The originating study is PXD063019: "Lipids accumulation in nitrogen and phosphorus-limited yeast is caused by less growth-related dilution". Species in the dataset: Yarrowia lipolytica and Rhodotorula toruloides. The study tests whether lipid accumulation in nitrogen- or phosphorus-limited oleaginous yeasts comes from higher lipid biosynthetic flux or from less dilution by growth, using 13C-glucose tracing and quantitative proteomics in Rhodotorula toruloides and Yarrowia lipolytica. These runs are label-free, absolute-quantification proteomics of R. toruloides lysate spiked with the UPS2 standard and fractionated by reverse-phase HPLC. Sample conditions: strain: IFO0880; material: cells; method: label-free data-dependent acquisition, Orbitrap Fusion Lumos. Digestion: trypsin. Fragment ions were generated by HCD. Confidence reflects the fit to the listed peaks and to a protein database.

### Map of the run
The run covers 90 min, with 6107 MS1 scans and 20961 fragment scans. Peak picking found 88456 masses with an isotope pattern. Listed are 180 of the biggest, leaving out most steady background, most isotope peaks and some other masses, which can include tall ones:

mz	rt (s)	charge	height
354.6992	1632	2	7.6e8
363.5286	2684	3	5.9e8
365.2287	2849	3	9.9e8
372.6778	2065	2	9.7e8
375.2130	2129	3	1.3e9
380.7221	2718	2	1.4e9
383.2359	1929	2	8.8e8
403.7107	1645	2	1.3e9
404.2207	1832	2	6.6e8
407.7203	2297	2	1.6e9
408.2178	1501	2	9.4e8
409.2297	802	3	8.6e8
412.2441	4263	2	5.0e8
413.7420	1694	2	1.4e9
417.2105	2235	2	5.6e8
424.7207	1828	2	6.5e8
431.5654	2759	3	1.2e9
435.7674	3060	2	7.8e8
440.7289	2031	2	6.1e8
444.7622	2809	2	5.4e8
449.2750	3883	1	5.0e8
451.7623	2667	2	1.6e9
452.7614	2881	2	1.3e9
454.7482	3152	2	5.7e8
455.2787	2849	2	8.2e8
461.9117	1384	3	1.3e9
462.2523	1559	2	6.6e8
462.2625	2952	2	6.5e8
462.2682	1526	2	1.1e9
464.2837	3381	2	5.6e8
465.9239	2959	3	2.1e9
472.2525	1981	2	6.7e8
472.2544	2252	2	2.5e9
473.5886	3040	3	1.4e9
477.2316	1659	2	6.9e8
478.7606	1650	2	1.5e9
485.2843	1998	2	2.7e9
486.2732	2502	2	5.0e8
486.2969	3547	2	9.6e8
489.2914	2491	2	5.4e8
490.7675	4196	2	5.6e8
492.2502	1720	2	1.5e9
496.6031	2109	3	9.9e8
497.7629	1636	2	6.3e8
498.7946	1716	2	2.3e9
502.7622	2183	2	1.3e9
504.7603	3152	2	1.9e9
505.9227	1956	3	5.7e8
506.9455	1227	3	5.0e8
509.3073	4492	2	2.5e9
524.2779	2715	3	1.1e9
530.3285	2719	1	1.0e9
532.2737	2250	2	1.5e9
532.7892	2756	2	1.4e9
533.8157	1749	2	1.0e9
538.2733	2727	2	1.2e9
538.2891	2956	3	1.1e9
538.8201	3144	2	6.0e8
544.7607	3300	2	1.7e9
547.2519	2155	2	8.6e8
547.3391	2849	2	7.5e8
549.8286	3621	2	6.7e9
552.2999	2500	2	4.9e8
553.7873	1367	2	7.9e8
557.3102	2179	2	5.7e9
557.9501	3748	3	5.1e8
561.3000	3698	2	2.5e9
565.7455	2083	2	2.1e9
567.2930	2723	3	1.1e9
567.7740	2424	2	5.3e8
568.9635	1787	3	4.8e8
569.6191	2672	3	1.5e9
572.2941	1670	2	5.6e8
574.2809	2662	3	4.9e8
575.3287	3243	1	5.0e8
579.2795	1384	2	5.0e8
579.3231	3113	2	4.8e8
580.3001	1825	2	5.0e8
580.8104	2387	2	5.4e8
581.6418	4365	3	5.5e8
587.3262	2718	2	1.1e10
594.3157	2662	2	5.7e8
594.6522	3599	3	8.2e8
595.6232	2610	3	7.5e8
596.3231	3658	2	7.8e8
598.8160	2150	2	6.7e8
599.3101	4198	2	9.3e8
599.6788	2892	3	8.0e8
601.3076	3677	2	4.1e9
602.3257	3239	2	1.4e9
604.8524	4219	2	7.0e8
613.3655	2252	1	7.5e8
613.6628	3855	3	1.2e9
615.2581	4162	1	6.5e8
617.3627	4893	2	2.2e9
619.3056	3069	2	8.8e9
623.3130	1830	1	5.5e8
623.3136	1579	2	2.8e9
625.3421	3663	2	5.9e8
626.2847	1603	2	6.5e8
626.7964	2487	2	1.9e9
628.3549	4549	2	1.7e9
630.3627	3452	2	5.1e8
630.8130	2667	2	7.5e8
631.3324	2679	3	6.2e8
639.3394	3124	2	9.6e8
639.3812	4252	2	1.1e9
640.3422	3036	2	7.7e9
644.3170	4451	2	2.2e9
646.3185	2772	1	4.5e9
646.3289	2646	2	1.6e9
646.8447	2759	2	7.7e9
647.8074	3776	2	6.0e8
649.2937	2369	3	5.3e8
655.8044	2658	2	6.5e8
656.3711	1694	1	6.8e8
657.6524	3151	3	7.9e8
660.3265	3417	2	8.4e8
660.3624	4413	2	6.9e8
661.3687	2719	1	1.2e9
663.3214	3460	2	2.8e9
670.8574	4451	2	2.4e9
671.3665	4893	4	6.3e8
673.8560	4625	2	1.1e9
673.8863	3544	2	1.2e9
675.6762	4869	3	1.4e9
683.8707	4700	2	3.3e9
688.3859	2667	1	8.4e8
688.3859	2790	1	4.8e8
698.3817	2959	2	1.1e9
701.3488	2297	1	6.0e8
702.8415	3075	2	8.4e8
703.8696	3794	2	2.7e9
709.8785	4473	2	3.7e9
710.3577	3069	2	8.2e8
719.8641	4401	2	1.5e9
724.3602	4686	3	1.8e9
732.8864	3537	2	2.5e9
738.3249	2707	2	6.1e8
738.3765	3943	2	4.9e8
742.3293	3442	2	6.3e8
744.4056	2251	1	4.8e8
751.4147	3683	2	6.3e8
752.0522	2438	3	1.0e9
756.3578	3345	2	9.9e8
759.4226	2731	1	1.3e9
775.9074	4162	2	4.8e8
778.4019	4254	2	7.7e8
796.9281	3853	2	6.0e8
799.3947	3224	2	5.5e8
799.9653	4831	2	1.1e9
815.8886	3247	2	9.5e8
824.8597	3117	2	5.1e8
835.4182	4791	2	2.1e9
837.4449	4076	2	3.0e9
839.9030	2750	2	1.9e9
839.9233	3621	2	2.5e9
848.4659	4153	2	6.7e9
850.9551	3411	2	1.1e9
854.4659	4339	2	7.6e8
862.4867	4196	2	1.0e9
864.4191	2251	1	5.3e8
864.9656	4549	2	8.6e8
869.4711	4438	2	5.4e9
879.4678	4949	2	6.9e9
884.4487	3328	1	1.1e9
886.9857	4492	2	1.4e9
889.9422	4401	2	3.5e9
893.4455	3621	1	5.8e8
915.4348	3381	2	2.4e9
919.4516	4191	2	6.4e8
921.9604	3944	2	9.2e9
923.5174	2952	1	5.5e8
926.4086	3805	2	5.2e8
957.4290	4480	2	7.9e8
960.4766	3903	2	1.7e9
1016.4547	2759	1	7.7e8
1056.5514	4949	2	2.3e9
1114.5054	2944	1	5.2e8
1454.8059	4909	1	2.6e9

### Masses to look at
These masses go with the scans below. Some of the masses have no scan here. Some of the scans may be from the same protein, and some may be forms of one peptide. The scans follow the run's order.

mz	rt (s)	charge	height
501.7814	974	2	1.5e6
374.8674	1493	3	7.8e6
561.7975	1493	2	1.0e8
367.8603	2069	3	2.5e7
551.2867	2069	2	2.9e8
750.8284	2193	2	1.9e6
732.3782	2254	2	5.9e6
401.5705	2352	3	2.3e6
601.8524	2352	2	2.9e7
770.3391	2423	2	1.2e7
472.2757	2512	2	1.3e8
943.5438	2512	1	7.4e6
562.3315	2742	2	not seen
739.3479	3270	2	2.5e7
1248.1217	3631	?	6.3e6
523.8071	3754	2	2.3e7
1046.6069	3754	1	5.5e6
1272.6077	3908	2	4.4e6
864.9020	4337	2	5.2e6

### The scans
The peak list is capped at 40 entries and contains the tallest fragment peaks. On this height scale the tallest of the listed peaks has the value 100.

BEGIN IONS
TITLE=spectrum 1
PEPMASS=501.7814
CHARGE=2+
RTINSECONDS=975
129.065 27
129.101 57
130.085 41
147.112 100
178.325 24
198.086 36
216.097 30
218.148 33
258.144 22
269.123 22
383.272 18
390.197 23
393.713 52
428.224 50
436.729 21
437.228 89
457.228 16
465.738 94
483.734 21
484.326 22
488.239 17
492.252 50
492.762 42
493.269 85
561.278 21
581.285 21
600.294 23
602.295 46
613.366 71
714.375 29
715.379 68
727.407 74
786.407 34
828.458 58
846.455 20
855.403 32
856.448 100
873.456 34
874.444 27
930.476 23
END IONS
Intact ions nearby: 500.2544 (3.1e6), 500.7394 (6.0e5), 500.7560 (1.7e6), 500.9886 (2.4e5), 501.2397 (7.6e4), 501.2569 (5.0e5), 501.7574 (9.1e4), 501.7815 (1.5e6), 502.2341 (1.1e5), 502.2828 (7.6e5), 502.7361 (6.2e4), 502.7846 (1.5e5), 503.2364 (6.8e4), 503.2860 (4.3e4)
Peaks accounted for:
129.101 → y1-H2O
130.085 → y1-NH3
147.112 → y1
258.144 → y2-H2O
383.272 → b3
390.197 → y3
484.326 → b4
493.269 → p-NH3++
613.366 → b5
727.407 → b6
828.458 → a7
846.455 → y7
856.448 → b7
Ranking:
- RLITENEK [probable, 85%]
- anything else [unlikely, 15%]

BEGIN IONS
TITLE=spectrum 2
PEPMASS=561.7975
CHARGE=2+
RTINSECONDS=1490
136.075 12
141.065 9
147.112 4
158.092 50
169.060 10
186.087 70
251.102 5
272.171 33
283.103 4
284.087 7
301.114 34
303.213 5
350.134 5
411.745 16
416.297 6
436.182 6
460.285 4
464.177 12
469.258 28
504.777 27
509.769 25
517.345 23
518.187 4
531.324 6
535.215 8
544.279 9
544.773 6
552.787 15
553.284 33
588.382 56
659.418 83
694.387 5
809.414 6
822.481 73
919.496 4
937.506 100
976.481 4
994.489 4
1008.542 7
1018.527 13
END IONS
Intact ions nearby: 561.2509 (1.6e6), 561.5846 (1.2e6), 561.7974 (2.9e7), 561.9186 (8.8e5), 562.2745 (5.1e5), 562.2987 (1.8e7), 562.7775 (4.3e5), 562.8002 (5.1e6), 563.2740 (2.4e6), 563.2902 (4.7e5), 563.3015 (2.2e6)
Peaks accounted for:
136.075 → Y immonium
147.112 → y1
158.092 → a2
169.060 → b2-NH3
186.087 → b2
283.103 → b3-H2O
284.087 → b3-NH3
301.114 → b3
303.213 → y2
350.134 → internal ADY
411.745 → y7++
416.297 → y3
436.182 → a4
464.177 → b4
469.258 → y8++
504.777 → y9++
517.345 → y4
518.187 → b5-NH3
535.215 → b5
552.787 → p-H2O++
553.284 → p-NH3++
588.382 → y5
659.418 → y6
822.481 → y7
919.496 → y8-H2O
937.506 → y8
976.481 → b9
1008.542 → y9
Ranking:
- NADYAATLRK [confident, 99%]

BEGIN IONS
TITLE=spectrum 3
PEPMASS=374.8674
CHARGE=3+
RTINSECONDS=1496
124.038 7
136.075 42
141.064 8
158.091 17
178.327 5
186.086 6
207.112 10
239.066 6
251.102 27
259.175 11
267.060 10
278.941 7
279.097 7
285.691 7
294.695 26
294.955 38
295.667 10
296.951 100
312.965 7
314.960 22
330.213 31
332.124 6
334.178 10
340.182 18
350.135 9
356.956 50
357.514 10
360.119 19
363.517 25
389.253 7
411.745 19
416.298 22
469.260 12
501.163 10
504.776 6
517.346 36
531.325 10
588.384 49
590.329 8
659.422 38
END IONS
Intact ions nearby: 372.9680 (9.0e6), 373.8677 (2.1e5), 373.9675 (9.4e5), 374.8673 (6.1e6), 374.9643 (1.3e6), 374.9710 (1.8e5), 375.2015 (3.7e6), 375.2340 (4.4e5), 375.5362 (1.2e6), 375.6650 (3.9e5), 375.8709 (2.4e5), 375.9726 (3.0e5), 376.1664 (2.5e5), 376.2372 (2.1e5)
The same neutral mass as scan 2, in a different charge state and at about the same time. Shared peaks include scan 2's b2, y3, y4, y5, y6, y7++, y8++ and y9++.
Peaks accounted for:
136.075 → Y immonium
158.091 → a2
186.086 → b2
251.102 → internal DY-CO
259.175 → y4++
279.097 → internal DY
285.691 → y5-H2O++
294.695 → y5++
330.213 → y6++
350.135 → internal ADY
411.745 → y7++
416.298 → y3
469.260 → y8++
504.776 → y9++
517.346 → y4
588.384 → y5
659.422 → y6
Ranking:
- NADYAATLRK [confident, 99%]

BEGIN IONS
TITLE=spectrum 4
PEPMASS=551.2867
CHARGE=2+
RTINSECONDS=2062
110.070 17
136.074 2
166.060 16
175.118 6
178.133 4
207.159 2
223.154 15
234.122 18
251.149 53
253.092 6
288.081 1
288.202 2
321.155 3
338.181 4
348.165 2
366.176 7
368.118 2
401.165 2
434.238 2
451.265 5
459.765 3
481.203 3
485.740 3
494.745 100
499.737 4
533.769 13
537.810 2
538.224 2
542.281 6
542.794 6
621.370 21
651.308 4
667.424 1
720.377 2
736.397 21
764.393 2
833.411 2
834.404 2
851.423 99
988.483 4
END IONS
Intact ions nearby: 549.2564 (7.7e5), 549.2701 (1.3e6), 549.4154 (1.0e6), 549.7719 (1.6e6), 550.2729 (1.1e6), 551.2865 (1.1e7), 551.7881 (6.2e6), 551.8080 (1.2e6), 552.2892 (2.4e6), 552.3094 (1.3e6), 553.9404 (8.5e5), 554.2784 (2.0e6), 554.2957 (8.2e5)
Peaks accounted for:
110.070 → H immonium
136.074 → Y immonium
175.118 → y1
223.154 → a2
251.149 → b2
253.092 → internal HD
288.081 → internal DDG
321.155 → y2-NH3
338.181 → y2
348.165 → b3-H2O
366.176 → b3
368.118 → internal HDD
401.165 → internal DDGI
434.238 → y3-NH3
451.265 → y3
481.203 → b4
485.740 → y8-H2O++
494.745 → y8++
538.224 → b5
542.281 → p-H2O++
621.370 → y5
651.308 → b6
736.397 → y6
764.393 → b7
833.411 → y7-H2O
834.404 → y7-NH3
851.423 → y7
988.483 → y8
Ranking:
- LHDDGIIYR [confident, 99%]

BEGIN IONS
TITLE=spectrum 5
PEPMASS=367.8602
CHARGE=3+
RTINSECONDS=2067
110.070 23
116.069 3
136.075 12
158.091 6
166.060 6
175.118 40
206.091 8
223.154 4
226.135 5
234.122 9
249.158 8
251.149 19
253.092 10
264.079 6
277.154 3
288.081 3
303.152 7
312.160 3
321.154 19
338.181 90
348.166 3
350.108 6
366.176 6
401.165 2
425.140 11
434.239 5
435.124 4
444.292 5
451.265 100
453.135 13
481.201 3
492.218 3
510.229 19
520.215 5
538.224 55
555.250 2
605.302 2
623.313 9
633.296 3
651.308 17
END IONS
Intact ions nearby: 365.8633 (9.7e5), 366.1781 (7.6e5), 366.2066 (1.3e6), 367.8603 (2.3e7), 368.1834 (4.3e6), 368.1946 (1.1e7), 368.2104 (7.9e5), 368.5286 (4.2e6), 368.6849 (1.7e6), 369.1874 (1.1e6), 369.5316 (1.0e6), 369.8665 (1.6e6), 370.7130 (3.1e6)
The same neutral mass as scan 4, at another charge and at about the same time. The peaks in common include that scan's b2, b3, b4, b5, b6, y1, y2 and y3.
Peaks accounted for:
110.070 → H immonium
136.075 → Y immonium
158.091 → y1-NH3
175.118 → y1
223.154 → a2
226.135 → y3++
249.158 → internal IY-CO
251.149 → b2
253.092 → internal HD
277.154 → internal IY
288.081 → internal DDG
321.154 → y2-NH3
338.181 → y2
348.166 → b3-H2O
366.176 → b3
401.165 → internal DDGI
425.140 → internal HDDG
434.239 → y3-NH3
451.265 → y3
481.201 → b4
510.229 → a5
520.215 → b5-H2O
538.224 → b5
623.313 → a6
633.296 → b6-H2O
651.308 → b6
Ranking:
- LHDDGIIYR [confident, 99%]

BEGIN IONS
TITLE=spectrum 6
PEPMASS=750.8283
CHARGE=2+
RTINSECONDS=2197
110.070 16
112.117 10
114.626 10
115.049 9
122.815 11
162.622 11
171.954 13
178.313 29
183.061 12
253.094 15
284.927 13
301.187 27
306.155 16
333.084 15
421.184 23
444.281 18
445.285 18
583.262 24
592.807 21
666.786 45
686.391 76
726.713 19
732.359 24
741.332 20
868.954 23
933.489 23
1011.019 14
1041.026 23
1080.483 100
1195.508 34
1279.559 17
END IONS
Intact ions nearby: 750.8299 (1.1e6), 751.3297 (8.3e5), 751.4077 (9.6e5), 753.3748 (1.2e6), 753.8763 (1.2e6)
Peaks accounted for:
110.070 → H immonium
306.155 → b3
421.184 → b4
666.786 → y11++
1080.483 → y9
1195.508 → b11
Ranking:
- PAHDPNDYEVGMR [likely, 75%]
- anything else [unlikely, 25%]

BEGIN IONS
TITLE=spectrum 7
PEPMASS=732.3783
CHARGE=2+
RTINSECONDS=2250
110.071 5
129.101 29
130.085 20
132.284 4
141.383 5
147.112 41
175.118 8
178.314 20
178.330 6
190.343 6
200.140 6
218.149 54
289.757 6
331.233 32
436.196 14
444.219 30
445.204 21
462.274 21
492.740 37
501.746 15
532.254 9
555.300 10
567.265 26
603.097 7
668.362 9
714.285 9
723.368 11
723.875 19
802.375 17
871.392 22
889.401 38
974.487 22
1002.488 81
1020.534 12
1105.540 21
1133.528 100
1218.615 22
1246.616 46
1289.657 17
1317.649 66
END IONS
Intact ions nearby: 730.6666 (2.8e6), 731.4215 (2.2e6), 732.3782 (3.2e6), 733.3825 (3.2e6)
Peaks accounted for:
129.101 → y1-H2O
130.085 → y1-NH3
147.112 → y1
200.140 → y2-H2O
218.149 → y2
331.233 → y3
436.196 → b8-H2O++
444.219 → b4
445.204 → b8++
462.274 → y4
492.740 → b9-H2O++
501.746 → b9++
567.265 → b10++
723.368 → p-H2O++
723.875 → p-NH3++
802.375 → b7
871.392 → b8-H2O
889.401 → b8
974.487 → a9
1002.488 → b9
1020.534 → y9
1133.528 → b10
1218.615 → y11-H2O
1246.616 → b11
1289.657 → y12-H2O
1317.649 → b12
Ranking:
- RATDQ(+0.98)TQSIMLAK [possible, 55%]
- RATDQTQ(+0.98)SIMLAK [possible, 45%]

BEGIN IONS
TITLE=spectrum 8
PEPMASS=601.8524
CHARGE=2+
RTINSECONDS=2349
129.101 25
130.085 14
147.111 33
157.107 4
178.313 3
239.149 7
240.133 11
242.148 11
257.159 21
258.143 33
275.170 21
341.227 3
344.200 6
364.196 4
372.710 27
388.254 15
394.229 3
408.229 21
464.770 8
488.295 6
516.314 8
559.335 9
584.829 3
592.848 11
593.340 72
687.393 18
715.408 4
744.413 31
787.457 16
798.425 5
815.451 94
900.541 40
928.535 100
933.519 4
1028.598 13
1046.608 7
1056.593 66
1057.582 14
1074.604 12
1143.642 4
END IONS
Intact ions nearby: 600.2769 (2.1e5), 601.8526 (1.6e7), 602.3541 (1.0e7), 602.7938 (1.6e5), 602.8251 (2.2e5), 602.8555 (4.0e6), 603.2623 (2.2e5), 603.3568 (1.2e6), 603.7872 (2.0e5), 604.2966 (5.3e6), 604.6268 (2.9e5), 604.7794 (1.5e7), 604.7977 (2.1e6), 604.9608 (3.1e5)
Peaks accounted for:
129.101 → y1-H2O
130.085 → y1-NH3
147.111 → y1
242.148 → internal LQ
257.159 → y2-H2O
258.143 → y2-NH3
275.170 → y2
341.227 → b3
344.200 → b6++
364.196 → b7-NH3++
372.710 → b7++
388.254 → y3
408.229 → b8++
464.770 → b9++
488.295 → b4
516.314 → y5
559.335 → b5
592.848 → p-H2O++
593.340 → p-NH3++
687.393 → b6
715.408 → y7
744.413 → b7
787.457 → a8
798.425 → b8-NH3
815.451 → b8
900.541 → a9
928.535 → b9
933.519 → y9
1028.598 → a10
1046.608 → y10
1056.593 → b10
Ranking:
- RLAFAQGALQK [confident, 99%]

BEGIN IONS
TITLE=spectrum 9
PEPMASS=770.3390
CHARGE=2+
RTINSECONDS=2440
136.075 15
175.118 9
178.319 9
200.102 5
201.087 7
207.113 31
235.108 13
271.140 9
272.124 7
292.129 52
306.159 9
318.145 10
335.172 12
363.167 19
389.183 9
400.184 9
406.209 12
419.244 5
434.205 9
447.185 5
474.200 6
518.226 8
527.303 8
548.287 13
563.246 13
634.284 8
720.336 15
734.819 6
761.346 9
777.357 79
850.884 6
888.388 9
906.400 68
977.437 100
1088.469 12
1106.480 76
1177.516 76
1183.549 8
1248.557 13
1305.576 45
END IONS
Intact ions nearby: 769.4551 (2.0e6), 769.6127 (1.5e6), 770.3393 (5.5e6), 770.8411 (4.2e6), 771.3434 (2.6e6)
Peaks accounted for:
136.075 → Y immonium
175.118 → y1
200.102 → internal GAA
201.087 → internal AE
207.113 → a2
235.108 → b2
272.124 → internal AAE
292.129 → b3
306.159 → y2
335.172 → a4
363.167 → b4
389.183 → y7++
406.209 → a5
419.244 → y3
434.205 → b5
548.287 → y4
563.246 → b6
634.284 → b7
720.336 → y6
734.819 → y14++
777.357 → y7
888.388 → y8-H2O
906.400 → y8
977.437 → y9
1088.469 → y10-H2O
1106.480 → y10
1177.516 → y11
1248.557 → y12
1305.576 → y13
Ranking:
- AYGAAEAEGGDEIMR [confident, 99%]

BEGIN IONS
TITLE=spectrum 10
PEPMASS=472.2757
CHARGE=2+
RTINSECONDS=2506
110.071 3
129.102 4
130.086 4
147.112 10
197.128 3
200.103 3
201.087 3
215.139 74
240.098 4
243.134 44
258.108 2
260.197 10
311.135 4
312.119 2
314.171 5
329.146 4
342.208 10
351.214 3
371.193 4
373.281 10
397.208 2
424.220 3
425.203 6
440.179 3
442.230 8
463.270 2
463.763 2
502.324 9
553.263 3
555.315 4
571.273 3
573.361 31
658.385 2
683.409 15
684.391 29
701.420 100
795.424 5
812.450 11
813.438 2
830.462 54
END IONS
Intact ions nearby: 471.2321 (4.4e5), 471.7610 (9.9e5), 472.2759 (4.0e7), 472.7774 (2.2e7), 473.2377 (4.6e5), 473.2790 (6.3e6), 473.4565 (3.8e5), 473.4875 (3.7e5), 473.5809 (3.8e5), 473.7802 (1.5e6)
Peaks accounted for:
129.102 → y1-H2O
130.086 → y1-NH3
147.112 → y1
200.103 → internal QA
201.087 → internal AE
215.139 → a2
240.098 → internal EQ-H2O
243.134 → b2
258.108 → internal EQ
260.197 → y2
311.135 → internal EQA-H2O
314.171 → internal AEL
329.146 → internal EQA
342.208 → y6-H2O++
351.214 → y6++
371.193 → b3
373.281 → y3
424.220 → b4-H2O
425.203 → b4-NH3
442.230 → b4
463.270 → p-H2O++
463.763 → p-NH3++
502.324 → y4
553.263 → b5-H2O
571.273 → b5
573.361 → y5
683.409 → y6-H2O
684.391 → y6-NH3
701.420 → y6
812.450 → y7-H2O
813.438 → y7-NH3
830.462 → y7
Ranking:
- LEQAELLK [confident, 99%]

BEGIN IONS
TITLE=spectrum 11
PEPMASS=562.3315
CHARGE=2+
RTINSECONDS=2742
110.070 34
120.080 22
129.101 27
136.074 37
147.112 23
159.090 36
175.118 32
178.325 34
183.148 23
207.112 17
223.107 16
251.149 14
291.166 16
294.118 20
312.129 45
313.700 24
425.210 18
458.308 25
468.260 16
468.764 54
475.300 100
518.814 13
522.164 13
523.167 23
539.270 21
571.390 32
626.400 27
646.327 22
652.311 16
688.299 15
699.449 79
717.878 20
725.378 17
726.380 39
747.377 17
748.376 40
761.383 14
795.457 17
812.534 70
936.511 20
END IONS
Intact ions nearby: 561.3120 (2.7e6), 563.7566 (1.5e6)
Peaks accounted for:
110.070 → H immonium
175.118 → y1
251.149 → internal HL
294.118 → b3-H2O
312.129 → b3
425.210 → b4
458.308 → y4
475.300 → y8++
518.814 → y9++
571.390 → y5
699.449 → y6
812.534 → y7
Ranking:
- SSHLQLAIVR [confident, 99%]

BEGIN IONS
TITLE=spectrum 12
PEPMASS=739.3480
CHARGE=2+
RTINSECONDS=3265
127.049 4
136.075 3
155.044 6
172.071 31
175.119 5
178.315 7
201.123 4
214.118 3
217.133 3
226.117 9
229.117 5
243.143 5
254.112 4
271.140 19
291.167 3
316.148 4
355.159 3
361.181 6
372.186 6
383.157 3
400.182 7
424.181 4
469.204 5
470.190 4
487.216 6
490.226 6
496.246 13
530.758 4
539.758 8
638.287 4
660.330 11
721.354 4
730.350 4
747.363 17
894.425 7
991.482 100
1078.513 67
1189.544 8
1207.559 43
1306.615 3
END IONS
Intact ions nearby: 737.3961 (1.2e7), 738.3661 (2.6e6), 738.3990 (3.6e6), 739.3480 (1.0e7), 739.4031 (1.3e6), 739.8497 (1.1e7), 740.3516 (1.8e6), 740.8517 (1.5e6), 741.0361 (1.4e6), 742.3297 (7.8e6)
Peaks accounted for:
155.044 → b2-NH3
172.071 → b2
175.119 → y1
201.123 → internal VE-CO
214.118 → internal NV
229.117 → internal VE
243.143 → a3
254.112 → b3-NH3
271.140 → b3
316.148 → internal VES
361.181 → y3
372.186 → a4
383.157 → b4-NH3
400.182 → b4
469.204 → b5-H2O
470.190 → b5-NH3
487.216 → b5
490.226 → y4
496.246 → y9++
530.758 → y10-H2O++
539.758 → y10++
660.330 → y6
730.350 → p-H2O++
747.363 → y7
894.425 → y8
991.482 → y9
1078.513 → y10
1189.544 → y11-H2O
1207.559 → y11
1306.615 → y12
Ranking:
- GNVESPFSGIEGER [confident, 99%]

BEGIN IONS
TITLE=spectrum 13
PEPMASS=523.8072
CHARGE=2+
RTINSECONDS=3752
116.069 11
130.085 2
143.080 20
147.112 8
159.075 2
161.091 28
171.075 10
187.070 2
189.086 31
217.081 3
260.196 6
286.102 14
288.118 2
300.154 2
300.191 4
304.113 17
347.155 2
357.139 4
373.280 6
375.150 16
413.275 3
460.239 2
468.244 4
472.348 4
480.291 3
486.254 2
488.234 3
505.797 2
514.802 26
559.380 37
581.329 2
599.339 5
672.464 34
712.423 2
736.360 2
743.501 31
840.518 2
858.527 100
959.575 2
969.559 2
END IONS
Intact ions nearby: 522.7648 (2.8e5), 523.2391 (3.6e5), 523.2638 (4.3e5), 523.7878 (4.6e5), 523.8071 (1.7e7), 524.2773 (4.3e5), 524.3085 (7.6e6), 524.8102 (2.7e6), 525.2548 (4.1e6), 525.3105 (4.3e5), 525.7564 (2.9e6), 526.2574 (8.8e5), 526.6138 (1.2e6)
Peaks accounted for:
130.085 → y1-NH3
147.112 → y1
159.075 → internal DA-CO
161.091 → a2
171.075 → b2-H2O
187.070 → internal DA
189.086 → b2
217.081 → internal TD
260.196 → y2
286.102 → b3-H2O
288.118 → internal TDA
300.154 → internal DAI
300.191 → internal ISV
304.113 → b3
347.155 → a4
357.139 → b4-H2O
373.280 → y3
375.150 → b4
413.275 → internal ISVL
460.239 → a5
472.348 → y4
480.291 → y9++
488.234 → b5
514.802 → p-H2O++
559.380 → y5
672.464 → y6
743.501 → y7
840.518 → y8-H2O
858.527 → y8
959.575 → y9
Ranking:
- STDAISVLIK [confident, 99%]

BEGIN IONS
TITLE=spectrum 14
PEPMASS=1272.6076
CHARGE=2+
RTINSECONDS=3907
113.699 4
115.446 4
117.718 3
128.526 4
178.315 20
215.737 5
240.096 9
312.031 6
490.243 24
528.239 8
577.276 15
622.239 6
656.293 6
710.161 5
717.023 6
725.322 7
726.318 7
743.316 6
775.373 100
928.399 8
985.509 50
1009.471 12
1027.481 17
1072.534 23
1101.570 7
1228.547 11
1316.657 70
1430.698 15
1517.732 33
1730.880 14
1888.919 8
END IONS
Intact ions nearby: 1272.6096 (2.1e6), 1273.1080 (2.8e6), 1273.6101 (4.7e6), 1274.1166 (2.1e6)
Peaks accounted for:
240.096 → b2-H2O
490.243 → y4
528.239 → b5
577.276 → y5
656.293 → b6
725.322 → b7-H2O
775.373 → y7
928.399 → b9
985.509 → y9
1009.471 → b10-H2O
1027.481 → b10
1072.534 → y10
1228.547 → b12
1316.657 → y12
1430.698 → y13
1517.732 → y14
1888.919 → y18
Ranking:
- EQAQAQSANVSNPFSPIPTSPSMR [confident, 99%]

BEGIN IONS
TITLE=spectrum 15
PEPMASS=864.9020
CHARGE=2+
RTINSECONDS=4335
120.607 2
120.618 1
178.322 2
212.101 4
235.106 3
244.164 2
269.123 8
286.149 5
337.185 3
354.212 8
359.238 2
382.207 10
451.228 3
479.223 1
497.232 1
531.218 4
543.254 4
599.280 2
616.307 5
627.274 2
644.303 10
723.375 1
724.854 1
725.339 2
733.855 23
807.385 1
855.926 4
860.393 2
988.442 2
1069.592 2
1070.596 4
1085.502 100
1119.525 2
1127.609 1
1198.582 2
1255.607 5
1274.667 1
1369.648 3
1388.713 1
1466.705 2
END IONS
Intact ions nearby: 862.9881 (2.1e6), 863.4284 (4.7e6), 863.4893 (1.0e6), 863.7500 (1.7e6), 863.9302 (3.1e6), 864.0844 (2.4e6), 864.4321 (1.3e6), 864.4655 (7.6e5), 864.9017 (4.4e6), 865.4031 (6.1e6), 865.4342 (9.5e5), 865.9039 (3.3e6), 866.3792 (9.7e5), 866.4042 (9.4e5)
Peaks accounted for:
212.101 → internal PN
235.106 → a2
269.123 → internal PNG
359.238 → y3
382.207 → internal PNGI
531.218 → b5
543.254 → y9++
616.307 → a6
627.274 → b6-NH3
644.303 → b6
724.854 → y13-H2O++
725.339 → y13-NH3++
733.855 → y13++
807.385 → y14++
860.393 → y7
988.442 → y8
1085.502 → y9
1198.582 → y10
1255.607 → y11
1369.648 → y12
1466.705 → y13
Ranking:
- DFPNGIPQC(+125.05)GTDALR [confident, 99%]

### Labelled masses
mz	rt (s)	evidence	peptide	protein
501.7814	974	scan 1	RLITENEK	Mitochondrial proton/calcium exchanger protein (A0A061BDD1)
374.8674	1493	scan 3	NADYAATLRK	Valine--tRNA ligase, mitochondrial (A0A2T0A3L0)
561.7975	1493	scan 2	NADYAATLRK	Valine--tRNA ligase, mitochondrial (A0A2T0A3L0)
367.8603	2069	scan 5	LHDDGIIYR	Valine--tRNA ligase, mitochondrial (A0A2T0A3L0)
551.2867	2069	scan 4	LHDDGIIYR	Valine--tRNA ligase, mitochondrial (A0A2T0A3L0)
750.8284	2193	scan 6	PAHDPNDYEVGMR (uncertain)	Valine--tRNA ligase, mitochondrial (A0A2T0A3L0), if the peptide is right
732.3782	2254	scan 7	RATDQ(+0.98)TQSIMLAK (site uncertain)	Valine--tRNA ligase, mitochondrial (A0A2T0A3L0)
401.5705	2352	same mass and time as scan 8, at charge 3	RLAFAQGALQK	Valine--tRNA ligase, mitochondrial (A0A2T0A3L0)
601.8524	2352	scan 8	RLAFAQGALQK	Valine--tRNA ligase, mitochondrial (A0A2T0A3L0)
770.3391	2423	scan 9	AYGAAEAEGGDEIMR	Mitochondrial proton/calcium exchanger protein (A0A061BDD1)
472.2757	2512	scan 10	LEQAELLK	DNA sliding clamp PCNA (A0A2T0A2Z8)
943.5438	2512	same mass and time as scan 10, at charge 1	LEQAELLK	DNA sliding clamp PCNA (A0A2T0A2Z8)
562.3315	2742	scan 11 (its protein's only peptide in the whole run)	SSHLQLAIVR	BY PROTMAP: gi|472585198|gb|EMS22764.1| cullin 4 [Rhodosporidium toruloides NP11] gi|647400035|emb|CDR45133.1| RHTO0S10e05358g1_1 [Rhodosporidium toruloides] (A0A0K3CFW2) (rests on one peptide)
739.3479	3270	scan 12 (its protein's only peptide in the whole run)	GNVESPFSGIEGER	Bis(5'-adenosyl)-triphosphatase (A0A0K3C6E3) (rests on one peptide)
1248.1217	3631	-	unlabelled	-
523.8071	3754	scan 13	STDAISVLIK	Valine--tRNA ligase, mitochondrial (A0A2T0A3L0)
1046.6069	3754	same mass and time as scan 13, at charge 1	STDAISVLIK	Valine--tRNA ligase, mitochondrial (A0A2T0A3L0)
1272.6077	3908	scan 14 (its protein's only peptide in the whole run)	EQAQAQSANVSNPFSPIPTSPSMR	non-specific serine/threonine protein kinase (A0A0K3CG73) (rests on one peptide)
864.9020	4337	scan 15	DFPNGIPQC(+125.05)GTDALR	Valine--tRNA ligase, mitochondrial (A0A2T0A3L0)

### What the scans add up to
- Scans 1 and 9: 2 peptides of Mitochondrial proton/calcium exchanger protein (RHTO0S_15e04192g, A0A061BDD1). These scans cover residues 399-413 and 584-591 of its 756 residues.
- Scans 2, 3, 4, 5, 7, 8, 13 and 15: 6 peptides of Valine--tRNA ligase, mitochondrial (AAT19DRAFT_16528, A0A2T0A3L0). These scans cover residues 328-336, 772-786, 943-955, 1003-1022 and 1071-1081 of its 1129 residues. Scan 6 may belong here too.